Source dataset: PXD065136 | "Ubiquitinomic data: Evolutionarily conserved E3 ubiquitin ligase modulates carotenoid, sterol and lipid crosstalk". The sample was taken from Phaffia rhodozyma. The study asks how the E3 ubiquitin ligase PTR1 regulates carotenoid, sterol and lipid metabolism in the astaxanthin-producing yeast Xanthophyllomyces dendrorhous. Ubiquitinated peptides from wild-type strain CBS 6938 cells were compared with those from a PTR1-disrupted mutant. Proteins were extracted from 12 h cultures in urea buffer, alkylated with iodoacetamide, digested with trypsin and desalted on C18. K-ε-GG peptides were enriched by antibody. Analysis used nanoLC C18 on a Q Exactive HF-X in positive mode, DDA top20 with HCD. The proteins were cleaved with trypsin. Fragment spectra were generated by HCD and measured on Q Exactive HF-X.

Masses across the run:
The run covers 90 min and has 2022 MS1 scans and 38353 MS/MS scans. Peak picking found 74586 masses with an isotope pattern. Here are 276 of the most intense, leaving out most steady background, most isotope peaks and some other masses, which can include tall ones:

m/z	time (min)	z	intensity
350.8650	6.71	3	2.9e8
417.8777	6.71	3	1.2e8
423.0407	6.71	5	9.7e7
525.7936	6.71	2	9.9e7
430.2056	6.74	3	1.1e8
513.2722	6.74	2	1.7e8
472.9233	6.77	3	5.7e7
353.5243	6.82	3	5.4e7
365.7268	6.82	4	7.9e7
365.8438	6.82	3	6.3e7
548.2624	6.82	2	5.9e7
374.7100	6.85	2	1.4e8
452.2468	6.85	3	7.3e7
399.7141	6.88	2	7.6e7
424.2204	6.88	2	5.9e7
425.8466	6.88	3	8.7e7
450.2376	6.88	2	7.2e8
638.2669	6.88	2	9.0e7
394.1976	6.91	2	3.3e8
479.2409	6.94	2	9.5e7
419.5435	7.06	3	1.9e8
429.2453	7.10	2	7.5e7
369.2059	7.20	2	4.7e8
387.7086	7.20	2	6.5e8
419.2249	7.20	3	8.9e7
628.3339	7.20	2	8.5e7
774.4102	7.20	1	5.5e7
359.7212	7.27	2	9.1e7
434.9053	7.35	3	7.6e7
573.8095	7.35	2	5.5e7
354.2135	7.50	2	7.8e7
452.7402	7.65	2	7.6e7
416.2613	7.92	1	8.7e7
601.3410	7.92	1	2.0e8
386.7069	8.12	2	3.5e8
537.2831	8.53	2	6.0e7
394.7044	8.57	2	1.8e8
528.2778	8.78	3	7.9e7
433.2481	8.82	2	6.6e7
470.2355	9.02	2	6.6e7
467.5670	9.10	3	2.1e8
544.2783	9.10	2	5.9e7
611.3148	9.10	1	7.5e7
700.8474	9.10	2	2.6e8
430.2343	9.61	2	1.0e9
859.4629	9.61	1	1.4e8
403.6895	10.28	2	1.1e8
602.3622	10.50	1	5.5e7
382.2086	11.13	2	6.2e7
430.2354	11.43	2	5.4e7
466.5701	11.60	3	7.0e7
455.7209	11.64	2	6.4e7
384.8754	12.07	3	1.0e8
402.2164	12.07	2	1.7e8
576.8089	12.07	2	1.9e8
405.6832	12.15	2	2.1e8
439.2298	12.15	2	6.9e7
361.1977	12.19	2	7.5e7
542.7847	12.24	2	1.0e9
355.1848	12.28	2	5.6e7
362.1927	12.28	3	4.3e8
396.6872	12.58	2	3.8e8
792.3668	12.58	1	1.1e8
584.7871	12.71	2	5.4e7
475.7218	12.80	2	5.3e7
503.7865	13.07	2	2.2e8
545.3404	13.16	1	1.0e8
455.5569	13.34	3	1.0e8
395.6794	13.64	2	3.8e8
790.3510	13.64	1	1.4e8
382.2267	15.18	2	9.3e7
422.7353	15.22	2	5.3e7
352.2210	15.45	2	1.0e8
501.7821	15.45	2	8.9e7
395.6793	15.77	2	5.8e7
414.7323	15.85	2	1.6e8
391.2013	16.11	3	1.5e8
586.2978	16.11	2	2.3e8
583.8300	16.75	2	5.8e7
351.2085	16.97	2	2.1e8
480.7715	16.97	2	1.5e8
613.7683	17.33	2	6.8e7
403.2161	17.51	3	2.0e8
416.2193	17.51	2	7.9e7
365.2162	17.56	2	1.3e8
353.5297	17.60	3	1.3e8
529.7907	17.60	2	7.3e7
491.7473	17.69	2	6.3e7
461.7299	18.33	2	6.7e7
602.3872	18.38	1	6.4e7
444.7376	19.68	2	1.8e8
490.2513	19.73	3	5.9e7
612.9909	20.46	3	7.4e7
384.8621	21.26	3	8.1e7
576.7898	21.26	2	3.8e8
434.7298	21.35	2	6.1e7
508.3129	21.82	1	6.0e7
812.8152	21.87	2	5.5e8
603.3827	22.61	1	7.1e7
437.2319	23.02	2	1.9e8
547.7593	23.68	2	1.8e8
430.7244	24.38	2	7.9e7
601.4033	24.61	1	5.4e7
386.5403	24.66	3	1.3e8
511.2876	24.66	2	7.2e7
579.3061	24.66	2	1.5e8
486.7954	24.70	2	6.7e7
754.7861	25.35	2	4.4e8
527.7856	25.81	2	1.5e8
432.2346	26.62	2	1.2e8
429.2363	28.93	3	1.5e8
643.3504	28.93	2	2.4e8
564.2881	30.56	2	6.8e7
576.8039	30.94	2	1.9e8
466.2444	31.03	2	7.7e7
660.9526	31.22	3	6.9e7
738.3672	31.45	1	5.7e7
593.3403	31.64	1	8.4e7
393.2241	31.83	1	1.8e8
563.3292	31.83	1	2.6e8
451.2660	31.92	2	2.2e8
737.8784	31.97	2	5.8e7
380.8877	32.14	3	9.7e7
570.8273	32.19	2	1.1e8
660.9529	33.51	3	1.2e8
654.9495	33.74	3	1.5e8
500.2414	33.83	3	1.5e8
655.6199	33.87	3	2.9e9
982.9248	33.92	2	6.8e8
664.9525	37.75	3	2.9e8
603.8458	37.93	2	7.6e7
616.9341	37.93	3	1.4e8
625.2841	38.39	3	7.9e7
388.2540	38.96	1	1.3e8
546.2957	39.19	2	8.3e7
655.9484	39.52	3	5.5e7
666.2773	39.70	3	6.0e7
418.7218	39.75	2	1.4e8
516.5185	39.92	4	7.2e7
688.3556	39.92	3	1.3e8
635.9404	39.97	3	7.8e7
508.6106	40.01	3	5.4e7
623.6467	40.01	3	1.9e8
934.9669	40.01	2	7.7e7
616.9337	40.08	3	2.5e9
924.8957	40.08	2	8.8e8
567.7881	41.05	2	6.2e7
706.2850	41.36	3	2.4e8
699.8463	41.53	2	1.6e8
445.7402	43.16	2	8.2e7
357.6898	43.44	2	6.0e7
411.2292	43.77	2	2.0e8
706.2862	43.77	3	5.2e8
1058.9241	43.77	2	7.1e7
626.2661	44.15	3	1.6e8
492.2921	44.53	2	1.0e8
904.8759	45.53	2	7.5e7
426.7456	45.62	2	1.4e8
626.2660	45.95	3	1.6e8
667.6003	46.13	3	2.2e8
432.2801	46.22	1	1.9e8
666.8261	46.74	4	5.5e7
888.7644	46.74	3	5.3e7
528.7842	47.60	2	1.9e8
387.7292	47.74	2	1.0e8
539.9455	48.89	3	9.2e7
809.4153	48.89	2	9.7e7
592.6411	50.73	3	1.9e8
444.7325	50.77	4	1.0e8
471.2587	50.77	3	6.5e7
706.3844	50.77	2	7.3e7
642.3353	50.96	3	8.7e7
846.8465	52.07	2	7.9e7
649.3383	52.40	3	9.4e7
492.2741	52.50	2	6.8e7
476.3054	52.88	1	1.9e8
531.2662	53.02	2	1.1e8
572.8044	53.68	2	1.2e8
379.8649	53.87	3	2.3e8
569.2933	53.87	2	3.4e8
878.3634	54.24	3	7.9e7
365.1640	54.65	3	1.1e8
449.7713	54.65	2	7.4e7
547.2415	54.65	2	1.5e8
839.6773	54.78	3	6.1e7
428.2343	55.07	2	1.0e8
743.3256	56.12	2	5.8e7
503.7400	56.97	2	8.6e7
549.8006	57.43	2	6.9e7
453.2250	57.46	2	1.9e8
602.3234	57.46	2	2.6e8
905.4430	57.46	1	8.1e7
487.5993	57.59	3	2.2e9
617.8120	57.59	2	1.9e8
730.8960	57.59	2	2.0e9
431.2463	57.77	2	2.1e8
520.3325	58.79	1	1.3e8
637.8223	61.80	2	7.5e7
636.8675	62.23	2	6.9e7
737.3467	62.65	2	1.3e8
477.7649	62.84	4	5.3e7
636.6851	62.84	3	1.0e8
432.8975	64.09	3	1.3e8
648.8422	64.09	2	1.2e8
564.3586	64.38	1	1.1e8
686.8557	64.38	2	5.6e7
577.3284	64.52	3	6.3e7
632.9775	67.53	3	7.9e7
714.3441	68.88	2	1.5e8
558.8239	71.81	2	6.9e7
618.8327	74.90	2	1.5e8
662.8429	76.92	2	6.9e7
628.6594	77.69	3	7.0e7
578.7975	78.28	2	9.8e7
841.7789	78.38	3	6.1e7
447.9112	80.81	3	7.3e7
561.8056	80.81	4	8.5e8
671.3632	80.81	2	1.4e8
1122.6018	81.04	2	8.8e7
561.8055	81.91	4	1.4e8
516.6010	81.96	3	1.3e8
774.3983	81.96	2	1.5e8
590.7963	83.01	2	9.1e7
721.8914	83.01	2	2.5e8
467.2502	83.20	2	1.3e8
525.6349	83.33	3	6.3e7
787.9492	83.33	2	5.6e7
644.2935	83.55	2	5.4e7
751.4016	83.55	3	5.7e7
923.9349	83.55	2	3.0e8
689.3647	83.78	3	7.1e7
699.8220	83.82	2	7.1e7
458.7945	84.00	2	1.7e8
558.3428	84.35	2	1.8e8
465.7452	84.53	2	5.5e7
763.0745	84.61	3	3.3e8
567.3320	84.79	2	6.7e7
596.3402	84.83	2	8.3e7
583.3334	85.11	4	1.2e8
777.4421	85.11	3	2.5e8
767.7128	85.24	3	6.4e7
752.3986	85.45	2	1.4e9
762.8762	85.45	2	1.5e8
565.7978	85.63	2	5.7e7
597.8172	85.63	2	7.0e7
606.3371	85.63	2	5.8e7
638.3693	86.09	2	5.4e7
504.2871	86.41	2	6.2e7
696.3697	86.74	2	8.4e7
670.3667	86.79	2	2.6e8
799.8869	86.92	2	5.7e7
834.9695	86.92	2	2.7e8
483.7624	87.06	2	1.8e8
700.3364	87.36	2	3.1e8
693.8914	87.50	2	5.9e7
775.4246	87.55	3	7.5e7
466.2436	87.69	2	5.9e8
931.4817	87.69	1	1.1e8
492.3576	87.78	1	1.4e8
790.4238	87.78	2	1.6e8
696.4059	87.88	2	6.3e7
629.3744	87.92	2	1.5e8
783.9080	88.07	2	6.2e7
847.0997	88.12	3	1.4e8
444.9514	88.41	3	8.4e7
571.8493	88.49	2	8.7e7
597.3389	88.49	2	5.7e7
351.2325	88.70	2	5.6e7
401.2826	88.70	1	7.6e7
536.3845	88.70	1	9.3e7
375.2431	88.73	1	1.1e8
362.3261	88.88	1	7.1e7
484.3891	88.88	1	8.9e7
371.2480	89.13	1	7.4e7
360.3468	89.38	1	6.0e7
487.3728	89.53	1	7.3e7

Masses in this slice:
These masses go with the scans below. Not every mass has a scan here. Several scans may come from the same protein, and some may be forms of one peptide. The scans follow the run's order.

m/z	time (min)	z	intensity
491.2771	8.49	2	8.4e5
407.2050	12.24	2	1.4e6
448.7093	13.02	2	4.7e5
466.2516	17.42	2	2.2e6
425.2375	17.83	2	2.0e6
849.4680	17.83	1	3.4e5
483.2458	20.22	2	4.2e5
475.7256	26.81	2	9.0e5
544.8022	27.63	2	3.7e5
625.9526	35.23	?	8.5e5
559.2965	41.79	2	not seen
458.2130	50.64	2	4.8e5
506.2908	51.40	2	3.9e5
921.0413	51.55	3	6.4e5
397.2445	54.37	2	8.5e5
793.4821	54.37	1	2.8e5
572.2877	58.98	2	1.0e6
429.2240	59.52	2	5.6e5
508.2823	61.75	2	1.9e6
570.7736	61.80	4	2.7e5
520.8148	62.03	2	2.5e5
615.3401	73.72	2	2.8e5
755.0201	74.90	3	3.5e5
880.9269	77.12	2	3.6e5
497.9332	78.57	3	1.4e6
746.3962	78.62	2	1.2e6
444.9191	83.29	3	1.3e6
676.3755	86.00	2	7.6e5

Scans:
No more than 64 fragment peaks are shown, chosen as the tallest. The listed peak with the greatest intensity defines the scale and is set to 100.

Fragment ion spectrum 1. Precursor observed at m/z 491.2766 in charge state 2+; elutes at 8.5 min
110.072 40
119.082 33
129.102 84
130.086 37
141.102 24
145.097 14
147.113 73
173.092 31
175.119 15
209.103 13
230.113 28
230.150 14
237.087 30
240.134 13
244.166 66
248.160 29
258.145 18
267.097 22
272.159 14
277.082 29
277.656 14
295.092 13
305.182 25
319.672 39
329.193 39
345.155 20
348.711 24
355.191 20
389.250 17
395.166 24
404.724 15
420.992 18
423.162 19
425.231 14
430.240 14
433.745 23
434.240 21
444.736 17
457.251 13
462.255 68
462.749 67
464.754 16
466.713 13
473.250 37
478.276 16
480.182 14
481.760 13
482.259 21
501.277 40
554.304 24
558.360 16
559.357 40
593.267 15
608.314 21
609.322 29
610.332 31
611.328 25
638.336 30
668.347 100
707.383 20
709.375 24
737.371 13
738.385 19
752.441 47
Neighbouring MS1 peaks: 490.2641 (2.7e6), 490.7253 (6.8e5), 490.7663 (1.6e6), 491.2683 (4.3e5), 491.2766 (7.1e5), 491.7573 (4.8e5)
Peptide call: TQGHALVQK (secure)
Source protein: Mediator of RNA polymerase II transcription subunit 31 (A0A0F7SFE2, Phaffia rhodozyma)
Peak identities:
ion	m/z
H immonium	110.072
y1-H2O	129.102
y1-NH3	130.086
y1	147.113
b2	230.113
y4^2	244.166
y2-NH3	258.145
y5	558.360
b6	608.314
b7	707.383
y7	752.441

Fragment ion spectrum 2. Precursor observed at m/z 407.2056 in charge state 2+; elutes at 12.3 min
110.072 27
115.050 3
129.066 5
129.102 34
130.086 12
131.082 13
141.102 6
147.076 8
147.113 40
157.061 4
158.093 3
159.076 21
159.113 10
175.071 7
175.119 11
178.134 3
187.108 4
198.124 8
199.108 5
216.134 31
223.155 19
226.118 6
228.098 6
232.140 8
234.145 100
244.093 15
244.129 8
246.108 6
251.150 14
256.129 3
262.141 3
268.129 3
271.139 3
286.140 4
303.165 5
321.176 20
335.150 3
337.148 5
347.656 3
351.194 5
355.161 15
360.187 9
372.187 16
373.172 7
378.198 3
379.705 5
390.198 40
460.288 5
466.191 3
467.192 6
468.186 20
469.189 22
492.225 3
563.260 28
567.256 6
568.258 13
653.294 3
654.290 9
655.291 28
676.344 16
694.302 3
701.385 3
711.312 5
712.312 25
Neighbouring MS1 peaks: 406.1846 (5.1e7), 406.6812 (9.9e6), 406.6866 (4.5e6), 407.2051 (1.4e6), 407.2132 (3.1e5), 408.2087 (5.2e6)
Peptide call: HLAMEGR (secure)
Source protein: Carbon-nitrogen hydrolase (A0A0F7SKC4, Phaffia rhodozyma)
Peak identities:
ion	m/z
H immonium	110.072
y1-NH3	158.093
y1	175.119
a2	223.155
y2	232.140
b2	251.150
y4	492.225
y5	563.260
y6	676.344

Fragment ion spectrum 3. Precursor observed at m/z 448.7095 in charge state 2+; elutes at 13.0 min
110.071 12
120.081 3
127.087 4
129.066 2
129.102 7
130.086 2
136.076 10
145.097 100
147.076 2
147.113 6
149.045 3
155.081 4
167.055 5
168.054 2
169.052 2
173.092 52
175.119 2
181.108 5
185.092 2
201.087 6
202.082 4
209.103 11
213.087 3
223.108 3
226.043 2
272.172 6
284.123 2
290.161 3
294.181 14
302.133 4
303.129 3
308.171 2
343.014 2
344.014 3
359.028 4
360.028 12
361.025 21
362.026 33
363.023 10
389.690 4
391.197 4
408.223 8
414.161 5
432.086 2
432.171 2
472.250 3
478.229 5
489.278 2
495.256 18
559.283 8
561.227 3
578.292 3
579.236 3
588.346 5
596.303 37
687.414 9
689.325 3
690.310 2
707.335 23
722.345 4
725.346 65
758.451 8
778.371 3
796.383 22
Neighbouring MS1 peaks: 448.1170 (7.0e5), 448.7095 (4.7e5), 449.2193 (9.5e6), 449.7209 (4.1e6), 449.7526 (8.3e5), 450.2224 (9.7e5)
Peptide call: SSYSAEPR (probable)
Source protein: Dolichyl-diphosphooligosaccharide--protein glycosyltransferase subunit WBP1 (A0A0F7SIF1, Phaffia rhodozyma)
Peak identities:
ion	m/z
Y immonium	136.076
a2	147.076
y1	175.119
y2	272.172
y4	472.250
y5	559.283
y6	722.345
Probable second peptide in the scan: TAETSNFK, charge 2, m/z 449.22; its peaks: y1 147.113, b2 173.092, y2 294.181, b3 302.133, y3 408.223, y4 495.256, y5 596.303, y6 725.346, y7 796.383

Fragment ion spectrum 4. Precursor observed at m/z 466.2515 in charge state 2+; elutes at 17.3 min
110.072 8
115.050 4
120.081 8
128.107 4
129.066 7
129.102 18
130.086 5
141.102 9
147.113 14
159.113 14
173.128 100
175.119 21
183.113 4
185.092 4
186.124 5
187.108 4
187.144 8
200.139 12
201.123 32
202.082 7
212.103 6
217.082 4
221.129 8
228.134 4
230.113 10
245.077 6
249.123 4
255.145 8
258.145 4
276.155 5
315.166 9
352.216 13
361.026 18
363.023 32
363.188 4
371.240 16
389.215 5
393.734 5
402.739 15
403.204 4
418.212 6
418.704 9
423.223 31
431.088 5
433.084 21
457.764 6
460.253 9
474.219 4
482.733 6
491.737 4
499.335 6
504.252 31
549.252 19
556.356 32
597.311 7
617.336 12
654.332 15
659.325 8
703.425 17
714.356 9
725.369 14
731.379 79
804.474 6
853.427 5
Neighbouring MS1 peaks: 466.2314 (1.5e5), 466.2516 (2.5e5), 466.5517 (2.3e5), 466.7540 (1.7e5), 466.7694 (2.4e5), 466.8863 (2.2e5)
Peptide call: TVNITNNR (secure)
Source protein: Mucoidy inhibitor A (A0A0F7SQX2, Phaffia rhodozyma)
Peak identities:
ion	m/z
a2	173.128
y1	175.119
b2-H2O	183.113
b2	201.123
b3	315.166
y3	403.204
y4	504.252
y5	617.336
y6-NH3	714.356
y6	731.379

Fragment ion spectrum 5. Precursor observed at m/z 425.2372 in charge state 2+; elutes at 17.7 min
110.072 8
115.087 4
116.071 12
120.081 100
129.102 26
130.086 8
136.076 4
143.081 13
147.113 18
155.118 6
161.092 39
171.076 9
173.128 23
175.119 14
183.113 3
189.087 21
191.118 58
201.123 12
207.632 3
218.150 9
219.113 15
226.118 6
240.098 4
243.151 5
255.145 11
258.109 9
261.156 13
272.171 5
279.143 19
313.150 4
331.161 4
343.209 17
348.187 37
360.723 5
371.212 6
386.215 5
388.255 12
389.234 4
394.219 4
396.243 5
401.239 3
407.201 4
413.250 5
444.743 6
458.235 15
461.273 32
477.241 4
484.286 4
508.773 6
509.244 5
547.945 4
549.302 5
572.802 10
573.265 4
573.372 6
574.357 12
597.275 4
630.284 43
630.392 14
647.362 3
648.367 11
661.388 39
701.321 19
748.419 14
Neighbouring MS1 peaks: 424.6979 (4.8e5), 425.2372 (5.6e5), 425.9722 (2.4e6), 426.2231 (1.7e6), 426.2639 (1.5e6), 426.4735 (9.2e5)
Peptide call: TSSLISNK (secure)
Source protein: RlpA-like double-psi beta-barrel domain (A0A0F7SYJ0, Phaffia rhodozyma)
Peak identities:
ion	m/z
y1-H2O	129.102
y1-NH3	130.086
y1	147.113
a2	161.092
b2-H2O	171.076
b2	189.087
b3-H2O	258.109
y2	261.156
y3-NH3	331.161
y3	348.187
internal SSLI	401.239
y4	461.273
y5	574.357
y6	661.388
y7	748.419

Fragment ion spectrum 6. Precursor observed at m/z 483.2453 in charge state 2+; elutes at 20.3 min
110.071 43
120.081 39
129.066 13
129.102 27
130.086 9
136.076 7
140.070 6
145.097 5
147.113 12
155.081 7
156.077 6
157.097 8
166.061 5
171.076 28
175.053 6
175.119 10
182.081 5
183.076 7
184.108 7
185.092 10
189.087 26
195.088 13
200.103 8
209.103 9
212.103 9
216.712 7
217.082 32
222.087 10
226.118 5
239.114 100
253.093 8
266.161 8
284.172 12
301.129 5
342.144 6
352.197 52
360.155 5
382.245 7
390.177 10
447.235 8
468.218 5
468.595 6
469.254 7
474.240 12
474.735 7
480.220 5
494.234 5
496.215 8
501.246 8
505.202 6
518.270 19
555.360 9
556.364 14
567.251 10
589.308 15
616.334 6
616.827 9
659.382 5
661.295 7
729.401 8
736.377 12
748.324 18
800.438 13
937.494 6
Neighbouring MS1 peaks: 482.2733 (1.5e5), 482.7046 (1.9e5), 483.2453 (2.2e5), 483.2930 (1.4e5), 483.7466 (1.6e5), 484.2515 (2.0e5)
Peptide call: QTFAAYHK (secure)
Source protein: Carbon-nitrogen hydrolase (A0A0F7SKC4, Phaffia rhodozyma)
Peak identities:
ion	m/z
H immonium	110.071
F immonium	120.081
y1-H2O	129.102
y1-NH3	130.086
Y immonium	136.076
y1	147.113
b2-H2O	212.103
y2-H2O	266.161
y2	284.172
b3-NH3	360.155
y3	447.235
precursor-H2O^2	474.240
precursor-NH3^2	474.735
b5-H2O	501.246
y4	518.270
y5	589.308
y6	736.377

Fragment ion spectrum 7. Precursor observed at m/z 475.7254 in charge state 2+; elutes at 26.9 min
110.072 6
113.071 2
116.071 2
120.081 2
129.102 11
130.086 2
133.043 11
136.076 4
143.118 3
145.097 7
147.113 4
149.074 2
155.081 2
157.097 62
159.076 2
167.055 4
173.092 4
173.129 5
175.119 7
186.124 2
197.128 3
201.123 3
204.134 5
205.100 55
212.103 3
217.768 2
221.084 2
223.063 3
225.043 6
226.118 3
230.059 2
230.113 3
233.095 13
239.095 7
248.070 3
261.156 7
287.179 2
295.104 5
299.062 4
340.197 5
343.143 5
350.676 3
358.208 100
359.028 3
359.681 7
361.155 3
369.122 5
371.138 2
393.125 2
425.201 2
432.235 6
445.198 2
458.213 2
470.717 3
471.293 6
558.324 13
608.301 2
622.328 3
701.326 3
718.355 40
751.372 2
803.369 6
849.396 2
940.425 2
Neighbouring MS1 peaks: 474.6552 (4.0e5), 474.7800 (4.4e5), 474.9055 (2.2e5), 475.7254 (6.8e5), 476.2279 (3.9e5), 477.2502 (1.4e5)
Peptide call: TMC[Carbamidomethyl]SIPGGK (secure)
Source protein: Mucoidy inhibitor A (A0A0F7SQX2, Phaffia rhodozyma)
Peak identities:
ion	m/z
y1-H2O	129.102
y1-NH3	130.086
C(cam) immonium	133.043
y1	147.113
internal PG	155.081
internal SI-CO	173.129
y2-H2O	186.124
internal SI	201.123
y2	204.134
a2	205.100
internal PGG	212.103
internal C[Carbamidomethyl]S-H2O	230.059
b2	233.095
internal C[Carbamidomethyl]S	248.070
y3	261.156
y4-H2O	340.197
internal C[Carbamidomethyl]SI-H2O	343.143
y7-H2O^2	350.676
y4	358.208
y7^2	359.681
internal C[Carbamidomethyl]SI	361.155
b3	393.125
y8^2	425.201
y5	471.293
y6	558.324
y7-NH3	701.326
y7	718.355
y8	849.396

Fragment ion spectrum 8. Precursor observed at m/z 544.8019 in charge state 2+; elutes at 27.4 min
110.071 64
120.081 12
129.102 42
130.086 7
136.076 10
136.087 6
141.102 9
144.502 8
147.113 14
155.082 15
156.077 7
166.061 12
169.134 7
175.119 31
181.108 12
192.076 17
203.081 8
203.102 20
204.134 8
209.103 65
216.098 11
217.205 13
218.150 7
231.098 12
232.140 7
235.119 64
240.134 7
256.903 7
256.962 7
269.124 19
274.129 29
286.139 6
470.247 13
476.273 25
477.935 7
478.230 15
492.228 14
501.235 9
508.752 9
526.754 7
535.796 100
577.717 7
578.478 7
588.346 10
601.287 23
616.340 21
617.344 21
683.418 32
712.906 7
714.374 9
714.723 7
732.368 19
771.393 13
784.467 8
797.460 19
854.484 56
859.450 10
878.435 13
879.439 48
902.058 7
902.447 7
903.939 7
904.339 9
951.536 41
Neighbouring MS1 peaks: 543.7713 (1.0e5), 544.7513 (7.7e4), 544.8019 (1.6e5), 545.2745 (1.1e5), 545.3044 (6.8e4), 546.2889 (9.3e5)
Peptide call: HPGNPILQGR (secure)
Source protein: Predicted kinase (A0A0F7SJ25, Phaffia rhodozyma)
Peak identities:
ion	m/z
H immonium	110.071
internal PG	155.082
y1	175.119
y2	232.140
b2	235.119
internal PGN	269.124
b3-H2O	274.129
y9^2	476.273
precursor-H2O^2	535.796
y6	683.418
y7	797.460
y8	854.484
y9	951.536

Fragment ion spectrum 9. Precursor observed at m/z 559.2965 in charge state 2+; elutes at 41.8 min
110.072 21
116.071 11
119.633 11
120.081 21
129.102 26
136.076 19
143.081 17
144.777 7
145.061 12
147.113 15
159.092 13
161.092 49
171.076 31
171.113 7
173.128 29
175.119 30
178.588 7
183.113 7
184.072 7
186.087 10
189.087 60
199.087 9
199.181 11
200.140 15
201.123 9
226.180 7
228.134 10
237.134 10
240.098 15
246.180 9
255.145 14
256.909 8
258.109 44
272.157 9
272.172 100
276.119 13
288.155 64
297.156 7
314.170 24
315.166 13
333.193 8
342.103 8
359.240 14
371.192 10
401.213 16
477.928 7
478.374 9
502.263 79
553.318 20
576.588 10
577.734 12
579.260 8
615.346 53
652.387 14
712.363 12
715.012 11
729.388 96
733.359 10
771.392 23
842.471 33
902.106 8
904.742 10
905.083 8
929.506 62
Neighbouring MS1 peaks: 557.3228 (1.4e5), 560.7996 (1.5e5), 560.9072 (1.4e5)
Peptide call: TSSLNLTEPR (secure)
Source protein: tRNA(His) guanylyltransferase (A0A0F7SHI8, Phaffia rhodozyma)
Peak identities:
ion	m/z
a2	161.092
b2-H2O	171.076
internal SL-CO	173.128
y1	175.119
internal SL-H2O	183.113
b2	189.087
internal LN-CO	200.140
internal SL	201.123
internal LN	228.134
y2-NH3	255.145
b3-H2O	258.109
y2	272.172
b3	276.119
internal SSL	288.155
internal SLN-H2O	297.156
internal SLN	315.166
b4-H2O	371.192
y3	401.213
y4	502.263
y5	615.346
y6-NH3	712.363
y6	729.388
y7	842.471
y8	929.506

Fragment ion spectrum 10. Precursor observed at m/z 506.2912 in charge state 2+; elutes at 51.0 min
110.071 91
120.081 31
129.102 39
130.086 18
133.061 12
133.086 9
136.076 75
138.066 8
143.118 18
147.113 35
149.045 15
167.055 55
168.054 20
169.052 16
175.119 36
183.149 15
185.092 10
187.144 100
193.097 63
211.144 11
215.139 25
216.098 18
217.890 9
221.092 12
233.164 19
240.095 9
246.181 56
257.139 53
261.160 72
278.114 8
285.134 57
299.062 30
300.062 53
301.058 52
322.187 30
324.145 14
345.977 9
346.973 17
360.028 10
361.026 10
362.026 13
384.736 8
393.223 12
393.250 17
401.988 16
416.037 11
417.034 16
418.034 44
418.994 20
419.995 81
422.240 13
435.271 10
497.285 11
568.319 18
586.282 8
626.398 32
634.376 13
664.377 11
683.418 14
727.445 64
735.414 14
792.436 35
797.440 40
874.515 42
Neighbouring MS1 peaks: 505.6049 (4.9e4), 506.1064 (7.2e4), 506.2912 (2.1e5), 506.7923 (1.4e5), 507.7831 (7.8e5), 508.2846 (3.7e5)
Peptide call: TLYTSSLVK (probable)
Source protein: Peroxisomal membrane protein PEX16 (A0A0F7SEI3, Phaffia rhodozyma)
Peak identities:
ion	m/z
y1-H2O	129.102
y1-NH3	130.086
Y immonium	136.076
y1	147.113
a2	187.144
b2	215.139
y2	246.181
precursor-H2O^2	497.285
y6	634.376
y7	797.440

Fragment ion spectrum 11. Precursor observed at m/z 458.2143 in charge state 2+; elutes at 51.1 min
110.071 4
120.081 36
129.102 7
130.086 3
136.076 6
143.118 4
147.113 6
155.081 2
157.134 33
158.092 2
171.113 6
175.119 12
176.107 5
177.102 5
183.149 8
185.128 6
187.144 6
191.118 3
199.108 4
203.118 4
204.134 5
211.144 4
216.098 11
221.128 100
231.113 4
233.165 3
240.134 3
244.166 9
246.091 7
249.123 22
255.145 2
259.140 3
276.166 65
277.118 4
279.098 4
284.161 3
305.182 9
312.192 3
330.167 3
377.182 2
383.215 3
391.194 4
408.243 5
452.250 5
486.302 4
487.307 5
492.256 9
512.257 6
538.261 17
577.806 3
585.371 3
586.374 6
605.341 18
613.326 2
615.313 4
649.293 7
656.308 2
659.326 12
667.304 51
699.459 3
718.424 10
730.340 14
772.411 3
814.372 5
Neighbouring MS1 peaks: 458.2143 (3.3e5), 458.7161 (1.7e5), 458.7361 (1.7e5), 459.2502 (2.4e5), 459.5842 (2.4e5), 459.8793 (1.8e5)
Peptide call: TFEFDTR (secure)
Source protein: Zn(2)-C6 fungal-type DNA-binding domain (A0A0F7SIE9, Phaffia rhodozyma)
Peak identities:
ion	m/z
F immonium	120.081
y1-NH3	158.092
y1	175.119
a2	221.128
b2-H2O	231.113
b2	249.123
y2-NH3	259.140
y2	276.166
internal FE	277.118
y3	391.194
y4	538.261
y5-H2O	649.293
y5	667.304
y6	814.372

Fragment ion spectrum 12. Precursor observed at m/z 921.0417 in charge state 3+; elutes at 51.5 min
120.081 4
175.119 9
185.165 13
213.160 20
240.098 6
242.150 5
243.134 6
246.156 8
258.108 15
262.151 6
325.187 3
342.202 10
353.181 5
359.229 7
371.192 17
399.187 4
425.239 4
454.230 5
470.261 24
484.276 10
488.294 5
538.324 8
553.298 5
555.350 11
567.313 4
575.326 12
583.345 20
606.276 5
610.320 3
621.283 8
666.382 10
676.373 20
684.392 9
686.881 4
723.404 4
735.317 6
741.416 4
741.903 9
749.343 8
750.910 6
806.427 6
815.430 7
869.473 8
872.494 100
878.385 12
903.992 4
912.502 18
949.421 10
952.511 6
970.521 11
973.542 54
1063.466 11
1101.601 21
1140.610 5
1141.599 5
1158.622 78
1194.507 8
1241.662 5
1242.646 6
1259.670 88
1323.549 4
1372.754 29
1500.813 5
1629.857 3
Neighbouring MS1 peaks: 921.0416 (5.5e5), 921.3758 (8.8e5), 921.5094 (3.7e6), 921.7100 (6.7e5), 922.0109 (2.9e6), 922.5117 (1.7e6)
Peptide call: unknown

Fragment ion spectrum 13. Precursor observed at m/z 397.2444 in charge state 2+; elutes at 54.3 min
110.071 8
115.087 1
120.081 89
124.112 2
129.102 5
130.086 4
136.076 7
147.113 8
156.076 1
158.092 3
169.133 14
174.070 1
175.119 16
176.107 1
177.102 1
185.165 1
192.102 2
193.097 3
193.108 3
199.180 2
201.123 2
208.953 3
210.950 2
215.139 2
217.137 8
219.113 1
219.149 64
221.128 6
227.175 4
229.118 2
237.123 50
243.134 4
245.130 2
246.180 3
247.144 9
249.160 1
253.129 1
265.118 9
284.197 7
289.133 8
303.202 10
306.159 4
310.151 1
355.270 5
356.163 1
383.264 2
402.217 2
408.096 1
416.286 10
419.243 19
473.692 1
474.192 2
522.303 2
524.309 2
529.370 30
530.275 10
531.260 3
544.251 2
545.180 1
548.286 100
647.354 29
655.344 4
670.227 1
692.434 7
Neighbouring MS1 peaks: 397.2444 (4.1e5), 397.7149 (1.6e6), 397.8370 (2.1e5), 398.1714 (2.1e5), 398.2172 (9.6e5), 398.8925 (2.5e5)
Peptide call: TYLLGVK (secure)
Source protein: Zn(2)-C6 fungal-type DNA-binding domain (A0A0F7SIE9, Phaffia rhodozyma)
Peak identities:
ion	m/z
y1-H2O	129.102
y1-NH3	130.086
Y immonium	136.076
y1	147.113
a2	237.123
y2	246.180
b2	265.118
internal LLG	284.197
y3	303.202
internal LLGV	383.264
y4	416.286
y5	529.370
y6	692.434

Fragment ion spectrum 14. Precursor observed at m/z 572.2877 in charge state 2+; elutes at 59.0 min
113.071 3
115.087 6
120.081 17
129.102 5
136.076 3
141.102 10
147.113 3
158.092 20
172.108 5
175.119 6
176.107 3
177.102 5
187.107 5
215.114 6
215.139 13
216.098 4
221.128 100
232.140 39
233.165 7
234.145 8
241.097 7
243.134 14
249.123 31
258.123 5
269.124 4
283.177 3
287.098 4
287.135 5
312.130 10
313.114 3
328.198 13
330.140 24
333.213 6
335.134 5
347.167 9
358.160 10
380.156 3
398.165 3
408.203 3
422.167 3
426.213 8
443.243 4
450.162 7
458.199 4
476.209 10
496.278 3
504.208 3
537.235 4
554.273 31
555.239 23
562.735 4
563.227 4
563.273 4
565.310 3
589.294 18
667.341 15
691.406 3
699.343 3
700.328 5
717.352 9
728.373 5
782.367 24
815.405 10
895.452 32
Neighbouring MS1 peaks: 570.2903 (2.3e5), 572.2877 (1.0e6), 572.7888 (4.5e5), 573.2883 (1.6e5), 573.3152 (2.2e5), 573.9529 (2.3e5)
Peptide call: TFLDGNYVSK (secure)
Source protein: Mucoidy inhibitor A (A0A0F7SQX2, Phaffia rhodozyma)
Peak identities:
ion	m/z
F immonium	120.081
y1-H2O	129.102
Y immonium	136.076
y1	147.113
a2	221.128
y2	234.145
b2	249.123
internal DGN	287.098
y3	333.213
internal GNY	335.134
internal DGNY	450.162
y4	496.278
y6	667.341
y7	782.367
y8	895.452

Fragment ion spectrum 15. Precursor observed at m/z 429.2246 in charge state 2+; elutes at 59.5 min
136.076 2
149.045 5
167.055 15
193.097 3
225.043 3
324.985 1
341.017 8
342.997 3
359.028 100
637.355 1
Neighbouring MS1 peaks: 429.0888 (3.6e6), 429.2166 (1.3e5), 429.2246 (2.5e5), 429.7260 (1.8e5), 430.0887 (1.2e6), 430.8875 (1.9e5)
Peptide call: GYELTFK (uncertain)
Source protein: Dolichyl-diphosphooligosaccharide--protein glycosyltransferase subunit WBP1 (A0A0F7SIF1, Phaffia rhodozyma), if the peptide is right
Peak identities:
ion	m/z
Y immonium	136.076
a2	193.097
y5	637.355

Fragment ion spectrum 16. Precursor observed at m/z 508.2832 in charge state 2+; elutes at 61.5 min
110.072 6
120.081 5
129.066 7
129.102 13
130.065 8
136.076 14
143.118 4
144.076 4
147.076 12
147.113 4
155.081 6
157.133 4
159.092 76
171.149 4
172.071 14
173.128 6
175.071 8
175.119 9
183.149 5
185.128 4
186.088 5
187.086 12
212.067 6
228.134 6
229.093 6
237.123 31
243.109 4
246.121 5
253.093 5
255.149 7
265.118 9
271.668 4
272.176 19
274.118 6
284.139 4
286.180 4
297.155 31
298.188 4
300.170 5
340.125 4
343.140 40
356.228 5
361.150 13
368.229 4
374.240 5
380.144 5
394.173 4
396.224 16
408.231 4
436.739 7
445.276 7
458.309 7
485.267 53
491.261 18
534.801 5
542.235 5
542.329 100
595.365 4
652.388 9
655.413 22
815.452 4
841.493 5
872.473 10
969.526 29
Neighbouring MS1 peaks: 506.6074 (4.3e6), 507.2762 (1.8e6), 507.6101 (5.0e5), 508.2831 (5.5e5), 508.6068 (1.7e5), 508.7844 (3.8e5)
Peptide call: SSWLPAQVK (secure)
Source protein: Dolichyl-diphosphooligosaccharide--protein glycosyltransferase subunit WBP1 (A0A0F7SIF1, Phaffia rhodozyma)
Peak identities:
ion	m/z
y1-H2O	129.102
a2	147.076
y1	147.113
W immonium	159.092
b2	175.071
y5^2	271.668
internal PAQ	297.155
b3-H2O	343.140
y3-H2O	356.228
b3	361.150
y3	374.240
internal PAQV	396.224
y4	445.276
y5	542.329
y6	655.413
y7	841.493

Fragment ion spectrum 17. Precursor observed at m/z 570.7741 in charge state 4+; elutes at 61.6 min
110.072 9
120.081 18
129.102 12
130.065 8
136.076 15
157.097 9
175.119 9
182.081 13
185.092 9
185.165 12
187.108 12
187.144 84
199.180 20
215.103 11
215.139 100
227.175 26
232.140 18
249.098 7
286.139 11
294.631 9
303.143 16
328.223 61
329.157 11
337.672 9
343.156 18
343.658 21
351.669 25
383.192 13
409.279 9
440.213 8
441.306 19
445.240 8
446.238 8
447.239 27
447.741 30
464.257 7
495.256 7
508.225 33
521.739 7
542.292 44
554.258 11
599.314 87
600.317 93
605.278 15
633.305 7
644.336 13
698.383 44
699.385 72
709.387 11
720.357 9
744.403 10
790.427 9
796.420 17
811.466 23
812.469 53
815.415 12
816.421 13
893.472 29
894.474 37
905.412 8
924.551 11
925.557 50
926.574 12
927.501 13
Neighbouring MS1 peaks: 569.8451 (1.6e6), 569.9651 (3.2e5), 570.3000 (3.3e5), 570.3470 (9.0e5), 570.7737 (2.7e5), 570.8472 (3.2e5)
Peptide call: QHFWNQGVQIHC[Carbamidomethyl]TPTVDGR (probable)
Source protein: Carbon-nitrogen hydrolase (A0A0F7SKC4, Phaffia rhodozyma)
Peak identities:
ion	m/z
H immonium	110.072
F immonium	120.081
y1	175.119
y2	232.140
b2-NH3	249.098
y3-H2O	329.157
y4	446.238
y9^2	521.739
b9-H2O^2	554.258
y11-H2O^2	633.305
y6	644.336
y13^2	720.357
y8	905.412
Probable second peptide in the scan: TIILVGPPGSGK, charge 2, m/z 569.84; its peaks: b2 215.139, b3 328.223, b4 441.306, y5 445.240, y6 542.292, y7 599.314, y8 698.383, y9 811.466, y10 924.551

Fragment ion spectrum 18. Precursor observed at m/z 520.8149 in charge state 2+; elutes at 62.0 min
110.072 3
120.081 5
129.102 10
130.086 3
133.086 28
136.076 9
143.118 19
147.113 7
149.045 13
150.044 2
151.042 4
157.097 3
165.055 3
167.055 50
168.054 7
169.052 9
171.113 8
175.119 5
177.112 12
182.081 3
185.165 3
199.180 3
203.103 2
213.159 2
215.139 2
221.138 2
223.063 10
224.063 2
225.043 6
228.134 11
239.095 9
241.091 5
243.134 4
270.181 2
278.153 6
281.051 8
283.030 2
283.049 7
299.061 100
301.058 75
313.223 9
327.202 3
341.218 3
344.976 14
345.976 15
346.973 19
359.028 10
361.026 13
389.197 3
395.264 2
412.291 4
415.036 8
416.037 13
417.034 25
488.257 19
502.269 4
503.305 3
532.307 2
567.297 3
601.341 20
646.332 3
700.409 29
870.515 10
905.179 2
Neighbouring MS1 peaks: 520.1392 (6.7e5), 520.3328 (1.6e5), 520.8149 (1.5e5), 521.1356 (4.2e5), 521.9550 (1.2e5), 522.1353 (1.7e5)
Peptide call: GLGIVLGQQR (secure)
Source protein: Predicted kinase (A0A0F7SJ25, Phaffia rhodozyma)
Peak identities:
ion	m/z
a2	143.118
b2	171.113
y1	175.119
b3	228.134
a4	313.223
b4	341.218
y4	488.257
y5	601.341
y6	700.409
y8	870.515

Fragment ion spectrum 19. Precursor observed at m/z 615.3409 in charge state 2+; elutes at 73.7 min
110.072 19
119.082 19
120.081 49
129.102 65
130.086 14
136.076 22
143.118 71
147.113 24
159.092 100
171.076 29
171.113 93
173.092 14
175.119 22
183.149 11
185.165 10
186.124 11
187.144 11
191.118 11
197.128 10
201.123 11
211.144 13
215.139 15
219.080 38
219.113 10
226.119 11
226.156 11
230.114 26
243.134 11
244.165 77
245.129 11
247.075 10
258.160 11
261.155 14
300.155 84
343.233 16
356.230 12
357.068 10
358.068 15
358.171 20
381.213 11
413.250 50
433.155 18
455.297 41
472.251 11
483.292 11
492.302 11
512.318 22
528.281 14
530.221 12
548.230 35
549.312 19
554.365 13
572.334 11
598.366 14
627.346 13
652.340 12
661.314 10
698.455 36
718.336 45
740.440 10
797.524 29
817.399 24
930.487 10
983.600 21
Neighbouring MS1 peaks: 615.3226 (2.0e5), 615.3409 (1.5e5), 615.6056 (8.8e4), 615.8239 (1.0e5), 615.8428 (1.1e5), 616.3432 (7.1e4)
Peptide call: DMWVK[GG]IVPK (secure)
Source protein: Zn(2)-C6 fungal-type DNA-binding domain (A0A0F7SIE9, Phaffia rhodozyma)
Peak identities:
ion	m/z
y1-H2O	129.102
y1-NH3	130.086
y1	147.113
W immonium	159.092
a2	219.080
y2-H2O	226.156
y2	244.165
b2	247.075
y3	343.233
b3	433.155
internal VK[GG]I	455.297
y7^2	492.302
y8-NH3^2	549.312
internal VK[GG]IV	554.365
y5	698.455
y6	797.524
y7	983.600

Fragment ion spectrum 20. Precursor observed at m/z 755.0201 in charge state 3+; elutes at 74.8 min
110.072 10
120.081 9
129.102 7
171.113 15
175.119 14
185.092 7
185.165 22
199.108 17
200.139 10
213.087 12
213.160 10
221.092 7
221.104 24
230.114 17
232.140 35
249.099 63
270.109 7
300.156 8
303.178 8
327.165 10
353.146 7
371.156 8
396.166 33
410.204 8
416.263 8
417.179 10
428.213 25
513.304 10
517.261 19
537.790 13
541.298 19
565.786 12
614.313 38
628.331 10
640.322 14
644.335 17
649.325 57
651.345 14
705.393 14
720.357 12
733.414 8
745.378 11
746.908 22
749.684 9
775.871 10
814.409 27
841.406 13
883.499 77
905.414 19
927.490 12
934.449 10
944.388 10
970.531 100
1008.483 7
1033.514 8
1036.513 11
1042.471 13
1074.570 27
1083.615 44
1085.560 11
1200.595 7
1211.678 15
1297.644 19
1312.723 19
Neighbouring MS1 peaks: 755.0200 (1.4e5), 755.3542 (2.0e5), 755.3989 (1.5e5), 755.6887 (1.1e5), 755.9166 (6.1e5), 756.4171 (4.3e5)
Relative to scan 17, this peptide measures about 17.03 Da lighter. Shared peaks include that scan's y1, y2, y6, y8 and y13^2.
Peptide call: [Gln->pyro-Glu]-QHFWNQGVQIHC[Carbamidomethyl]TPTVDGR (secure)
Source protein: Carbon-nitrogen hydrolase (A0A0F7SKC4, Phaffia rhodozyma)
Peak identities:
ion	m/z
H immonium	110.072
F immonium	120.081
y1	175.119
a2	221.104
y2	232.140
b2	249.099
b3	396.166
y6	644.335
y13^2	720.357
y7	745.378
y14-NH3^2	775.871
y15^2	841.406
y8	905.414
y16^2	934.449
y9	1042.471
Probable second peptide in the scan: TPTQLSPEQLIQR, charge 2, m/z 755.92; its peaks: b2 199.108, b3 300.156, y2 303.178, y3 416.263, b4 428.213, b5 541.298, b6 628.331, y7 883.499, y8 970.531, y9 1083.615, y10 1211.678, y11 1312.723

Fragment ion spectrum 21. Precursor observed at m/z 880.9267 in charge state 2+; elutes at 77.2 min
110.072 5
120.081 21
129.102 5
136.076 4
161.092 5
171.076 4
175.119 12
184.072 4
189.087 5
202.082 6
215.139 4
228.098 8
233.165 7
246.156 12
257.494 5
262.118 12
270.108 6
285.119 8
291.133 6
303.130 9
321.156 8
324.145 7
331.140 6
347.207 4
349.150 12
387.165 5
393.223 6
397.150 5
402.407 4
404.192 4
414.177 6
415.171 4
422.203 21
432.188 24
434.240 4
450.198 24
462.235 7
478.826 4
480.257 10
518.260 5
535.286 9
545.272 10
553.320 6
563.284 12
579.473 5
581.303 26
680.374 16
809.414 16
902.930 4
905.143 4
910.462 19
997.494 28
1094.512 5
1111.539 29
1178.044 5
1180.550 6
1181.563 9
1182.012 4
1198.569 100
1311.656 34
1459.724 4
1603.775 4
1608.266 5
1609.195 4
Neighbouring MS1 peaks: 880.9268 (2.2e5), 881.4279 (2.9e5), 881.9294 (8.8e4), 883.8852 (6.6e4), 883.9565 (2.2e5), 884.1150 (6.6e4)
Peptide call: TSGGFISNSTEVTSFAR (secure)
Source protein: Mucoidy inhibitor A (A0A0F7SQX2, Phaffia rhodozyma)
Peak identities:
ion	m/z
F immonium	120.081
a2	161.092
b2-H2O	171.076
y1	175.119
internal SN-H2O	184.072
b2	189.087
internal SN	202.082
b3-H2O	228.098
y2	246.156
internal GGF	262.118
b4-H2O	285.119
b4	303.130
internal SGGF	349.150
y3	393.223
a5	422.203
b5-H2O	432.188
b5	450.198
internal FISN	462.235
y4	480.257
a6	535.286
b6-H2O	545.272
b6	563.284
y5	581.303
y6	680.374
y7	809.414
y8	910.462
y9	997.494
y10-NH3	1094.512
y10	1111.539
b12	1180.550
b12 isotope	1181.563
y11	1198.569
y12	1311.656

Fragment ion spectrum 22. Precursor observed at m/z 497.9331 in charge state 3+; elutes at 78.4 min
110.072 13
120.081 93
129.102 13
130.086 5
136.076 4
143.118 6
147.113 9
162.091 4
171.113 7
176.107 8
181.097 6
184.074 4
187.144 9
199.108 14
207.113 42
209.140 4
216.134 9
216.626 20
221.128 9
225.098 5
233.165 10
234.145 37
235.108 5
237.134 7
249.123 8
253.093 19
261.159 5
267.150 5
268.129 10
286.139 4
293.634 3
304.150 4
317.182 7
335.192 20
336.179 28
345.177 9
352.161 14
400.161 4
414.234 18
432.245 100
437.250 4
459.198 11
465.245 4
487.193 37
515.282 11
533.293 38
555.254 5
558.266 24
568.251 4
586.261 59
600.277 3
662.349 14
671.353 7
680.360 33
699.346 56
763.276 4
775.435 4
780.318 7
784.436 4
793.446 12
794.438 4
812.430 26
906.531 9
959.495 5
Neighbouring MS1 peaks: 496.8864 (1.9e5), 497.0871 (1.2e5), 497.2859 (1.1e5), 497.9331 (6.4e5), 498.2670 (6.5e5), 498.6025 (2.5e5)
Peptide call: SFDHVILFTPTSK (secure)
Source protein: Dolichyl-diphosphooligosaccharide--protein glycosyltransferase subunit WBP1 (A0A0F7SIF1, Phaffia rhodozyma)
Peak identities:
ion	m/z
H immonium	110.072
F immonium	120.081
y1-H2O	129.102
y1-NH3	130.086
y1	147.113
internal TP-CO	171.113
internal TP-H2O	181.097
internal TP	199.108
a2	207.113
internal HV-CO	209.140
y2-H2O	216.134
y4^2	216.626
internal FT-CO	221.128
internal DH-CO	225.098
internal LF-CO	233.165
y2	234.145
b2	235.108
internal HV	237.134
internal FT	249.123
internal DH	253.093
internal LF	261.159
y5^2	267.150
internal PTS-H2O	268.129
internal PTS	286.139
b5^2	293.634
y3-H2O	317.182
y3	335.192
internal DHV	352.161
internal FDH	400.161
y4-H2O	414.234
y4	432.245
a4	459.198
internal DHVI	465.245
b4	487.193
y5-H2O	515.282
y5	533.293
a5	558.266
b5-H2O	568.251
b5	586.261
y6-H2O	662.349
a6	671.353
y6	680.360
b6	699.346
y7-H2O	775.435
a7	784.436
y7	793.446
b7	812.430
y8	906.531
b8	959.495

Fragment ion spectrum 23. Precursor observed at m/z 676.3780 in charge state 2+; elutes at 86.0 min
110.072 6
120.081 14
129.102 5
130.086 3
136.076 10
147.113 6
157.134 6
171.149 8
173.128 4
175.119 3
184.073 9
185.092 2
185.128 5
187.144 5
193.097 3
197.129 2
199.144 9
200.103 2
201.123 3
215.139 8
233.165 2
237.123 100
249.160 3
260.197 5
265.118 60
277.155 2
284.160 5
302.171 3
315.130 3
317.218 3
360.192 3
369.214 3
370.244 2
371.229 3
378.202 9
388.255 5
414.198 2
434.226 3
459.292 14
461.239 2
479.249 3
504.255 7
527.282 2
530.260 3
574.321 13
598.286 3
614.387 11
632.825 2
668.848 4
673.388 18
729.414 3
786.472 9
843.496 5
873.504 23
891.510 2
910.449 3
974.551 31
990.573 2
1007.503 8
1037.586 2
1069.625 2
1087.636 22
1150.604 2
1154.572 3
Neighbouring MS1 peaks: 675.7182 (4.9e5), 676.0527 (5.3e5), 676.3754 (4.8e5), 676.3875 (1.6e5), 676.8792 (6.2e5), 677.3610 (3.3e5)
Peptide call: TYLTSLVDAQLK (secure)
Source protein: Predicted kinase (A0A0F7SJ25, Phaffia rhodozyma)
Peak identities:
ion	m/z
y1-H2O	129.102
y1-NH3	130.086
Y immonium	136.076
y1	147.113
internal SL-CO	173.128
internal LT-CO	187.144
internal LT-H2O	197.129
internal AQ	200.103
internal SL	201.123
internal LT	215.139
a2	237.123
internal YL-CO	249.160
y2	260.197
b2	265.118
internal YL	277.155
internal LTS-H2O	284.160
internal LTS	302.171
internal DAQ	315.130
b3-H2O	360.192
y3-H2O	370.244
y3-NH3	371.229
b3	378.202
y3	388.255
internal VDAQ	414.198
y4	459.292
b4-H2O	461.239
b4	479.249
y5	574.321
y6	673.388
y7	786.472
y8	873.504
y9	974.551
y10-H2O	1069.625
y10	1087.636

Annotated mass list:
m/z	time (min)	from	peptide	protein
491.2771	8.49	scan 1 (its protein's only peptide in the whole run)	TQGHALVQK	Mediator of RNA polymerase II transcription subunit 31 (A0A0F7SFE2) (rests on one peptide)
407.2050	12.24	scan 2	HLAMEGR	Carbon-nitrogen hydrolase (A0A0F7SKC4)
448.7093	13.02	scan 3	SSYSAEPR	Dolichyl-diphosphooligosaccharide--protein glycosyltransferase subunit WBP1 (A0A0F7SIF1)
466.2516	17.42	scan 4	TVNITNNR	Mucoidy inhibitor A (A0A0F7SQX2)
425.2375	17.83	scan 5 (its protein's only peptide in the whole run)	TSSLISNK	RlpA-like double-psi beta-barrel domain (A0A0F7SYJ0) (rests on one peptide)
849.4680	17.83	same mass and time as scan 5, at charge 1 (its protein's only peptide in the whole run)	TSSLISNK	RlpA-like double-psi beta-barrel domain (A0A0F7SYJ0) (rests on one peptide)
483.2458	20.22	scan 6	QTFAAYHK	Carbon-nitrogen hydrolase (A0A0F7SKC4)
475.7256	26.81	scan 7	TMC[Carbamidomethyl]SIPGGK	Mucoidy inhibitor A (A0A0F7SQX2)
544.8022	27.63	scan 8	HPGNPILQGR	Predicted kinase (A0A0F7SJ25)
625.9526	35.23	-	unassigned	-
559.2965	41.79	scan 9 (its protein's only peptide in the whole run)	TSSLNLTEPR	tRNA(His) guanylyltransferase (A0A0F7SHI8) (rests on one peptide)
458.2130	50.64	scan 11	TFEFDTR	Zn(2)-C6 fungal-type DNA-binding domain (A0A0F7SIE9)
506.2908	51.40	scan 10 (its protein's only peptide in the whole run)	TLYTSSLVK	Peroxisomal membrane protein PEX16 (A0A0F7SEI3) (rests on one peptide)
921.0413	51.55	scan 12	unassigned	-
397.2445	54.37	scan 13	TYLLGVK	Zn(2)-C6 fungal-type DNA-binding domain (A0A0F7SIE9)
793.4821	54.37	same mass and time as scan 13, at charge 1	TYLLGVK	Zn(2)-C6 fungal-type DNA-binding domain (A0A0F7SIE9)
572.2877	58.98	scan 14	TFLDGNYVSK	Mucoidy inhibitor A (A0A0F7SQX2)
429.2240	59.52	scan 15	GYELTFK (uncertain)	Dolichyl-diphosphooligosaccharide--protein glycosyltransferase subunit WBP1 (A0A0F7SIF1), if the peptide is right
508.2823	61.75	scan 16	SSWLPAQVK	Dolichyl-diphosphooligosaccharide--protein glycosyltransferase subunit WBP1 (A0A0F7SIF1)
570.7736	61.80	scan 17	QHFWNQGVQIHC[Carbamidomethyl]TPTVDGR	Carbon-nitrogen hydrolase (A0A0F7SKC4)
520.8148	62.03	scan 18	GLGIVLGQQR	Predicted kinase (A0A0F7SJ25)
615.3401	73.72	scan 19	DMWVK[GG]IVPK	Zn(2)-C6 fungal-type DNA-binding domain (A0A0F7SIE9)
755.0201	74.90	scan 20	[Gln->pyro-Glu]-QHFWNQGVQIHC[Carbamidomethyl]TPTVDGR	Carbon-nitrogen hydrolase (A0A0F7SKC4)
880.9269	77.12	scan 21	TSGGFISNSTEVTSFAR	Mucoidy inhibitor A (A0A0F7SQX2)
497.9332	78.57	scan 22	SFDHVILFTPTSK	Dolichyl-diphosphooligosaccharide--protein glycosyltransferase subunit WBP1 (A0A0F7SIF1)
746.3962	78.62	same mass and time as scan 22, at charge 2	SFDHVILFTPTSK	Dolichyl-diphosphooligosaccharide--protein glycosyltransferase subunit WBP1 (A0A0F7SIF1)
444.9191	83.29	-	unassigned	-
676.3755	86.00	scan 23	TYLTSLVDAQLK	Predicted kinase (A0A0F7SJ25)

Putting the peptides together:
- Scans 2, 6, 17 and 20: 3 peptides of Carbon-nitrogen hydrolase (A0A0F7SKC4, Phaffia rhodozyma). These scans cover residues 68-75, 204-222 and 231-237 of its 329 residues.
- Scans 3, 16 and 22: 3 peptides of Dolichyl-diphosphooligosaccharide--protein glycosyltransferase subunit WBP1 (A0A0F7SIF1, Phaffia rhodozyma). These scans cover residues 76-88, 210-217 and 349-357 of its 480 residues. Scan 15 may belong here too.
- Scans 4, 7, 14 and 21: 4 peptides of Mucoidy inhibitor A (A0A0F7SQX2, Phaffia rhodozyma). These scans cover residues 412-421, 456-480 and 539-547 of its 566 residues.
- Scans 8, 18 and 23: 3 peptides of Predicted kinase (A0A0F7SJ25, Phaffia rhodozyma). These scans cover residues 51-62, 92-101 and 292-301 of its 309 residues.
- Scans 11, 13 and 19: 3 peptides of Zn(2)-C6 fungal-type DNA-binding domain (A0A0F7SIE9, Phaffia rhodozyma). These scans cover residues 516-522, 854-860 and 896-904 of its 912 residues.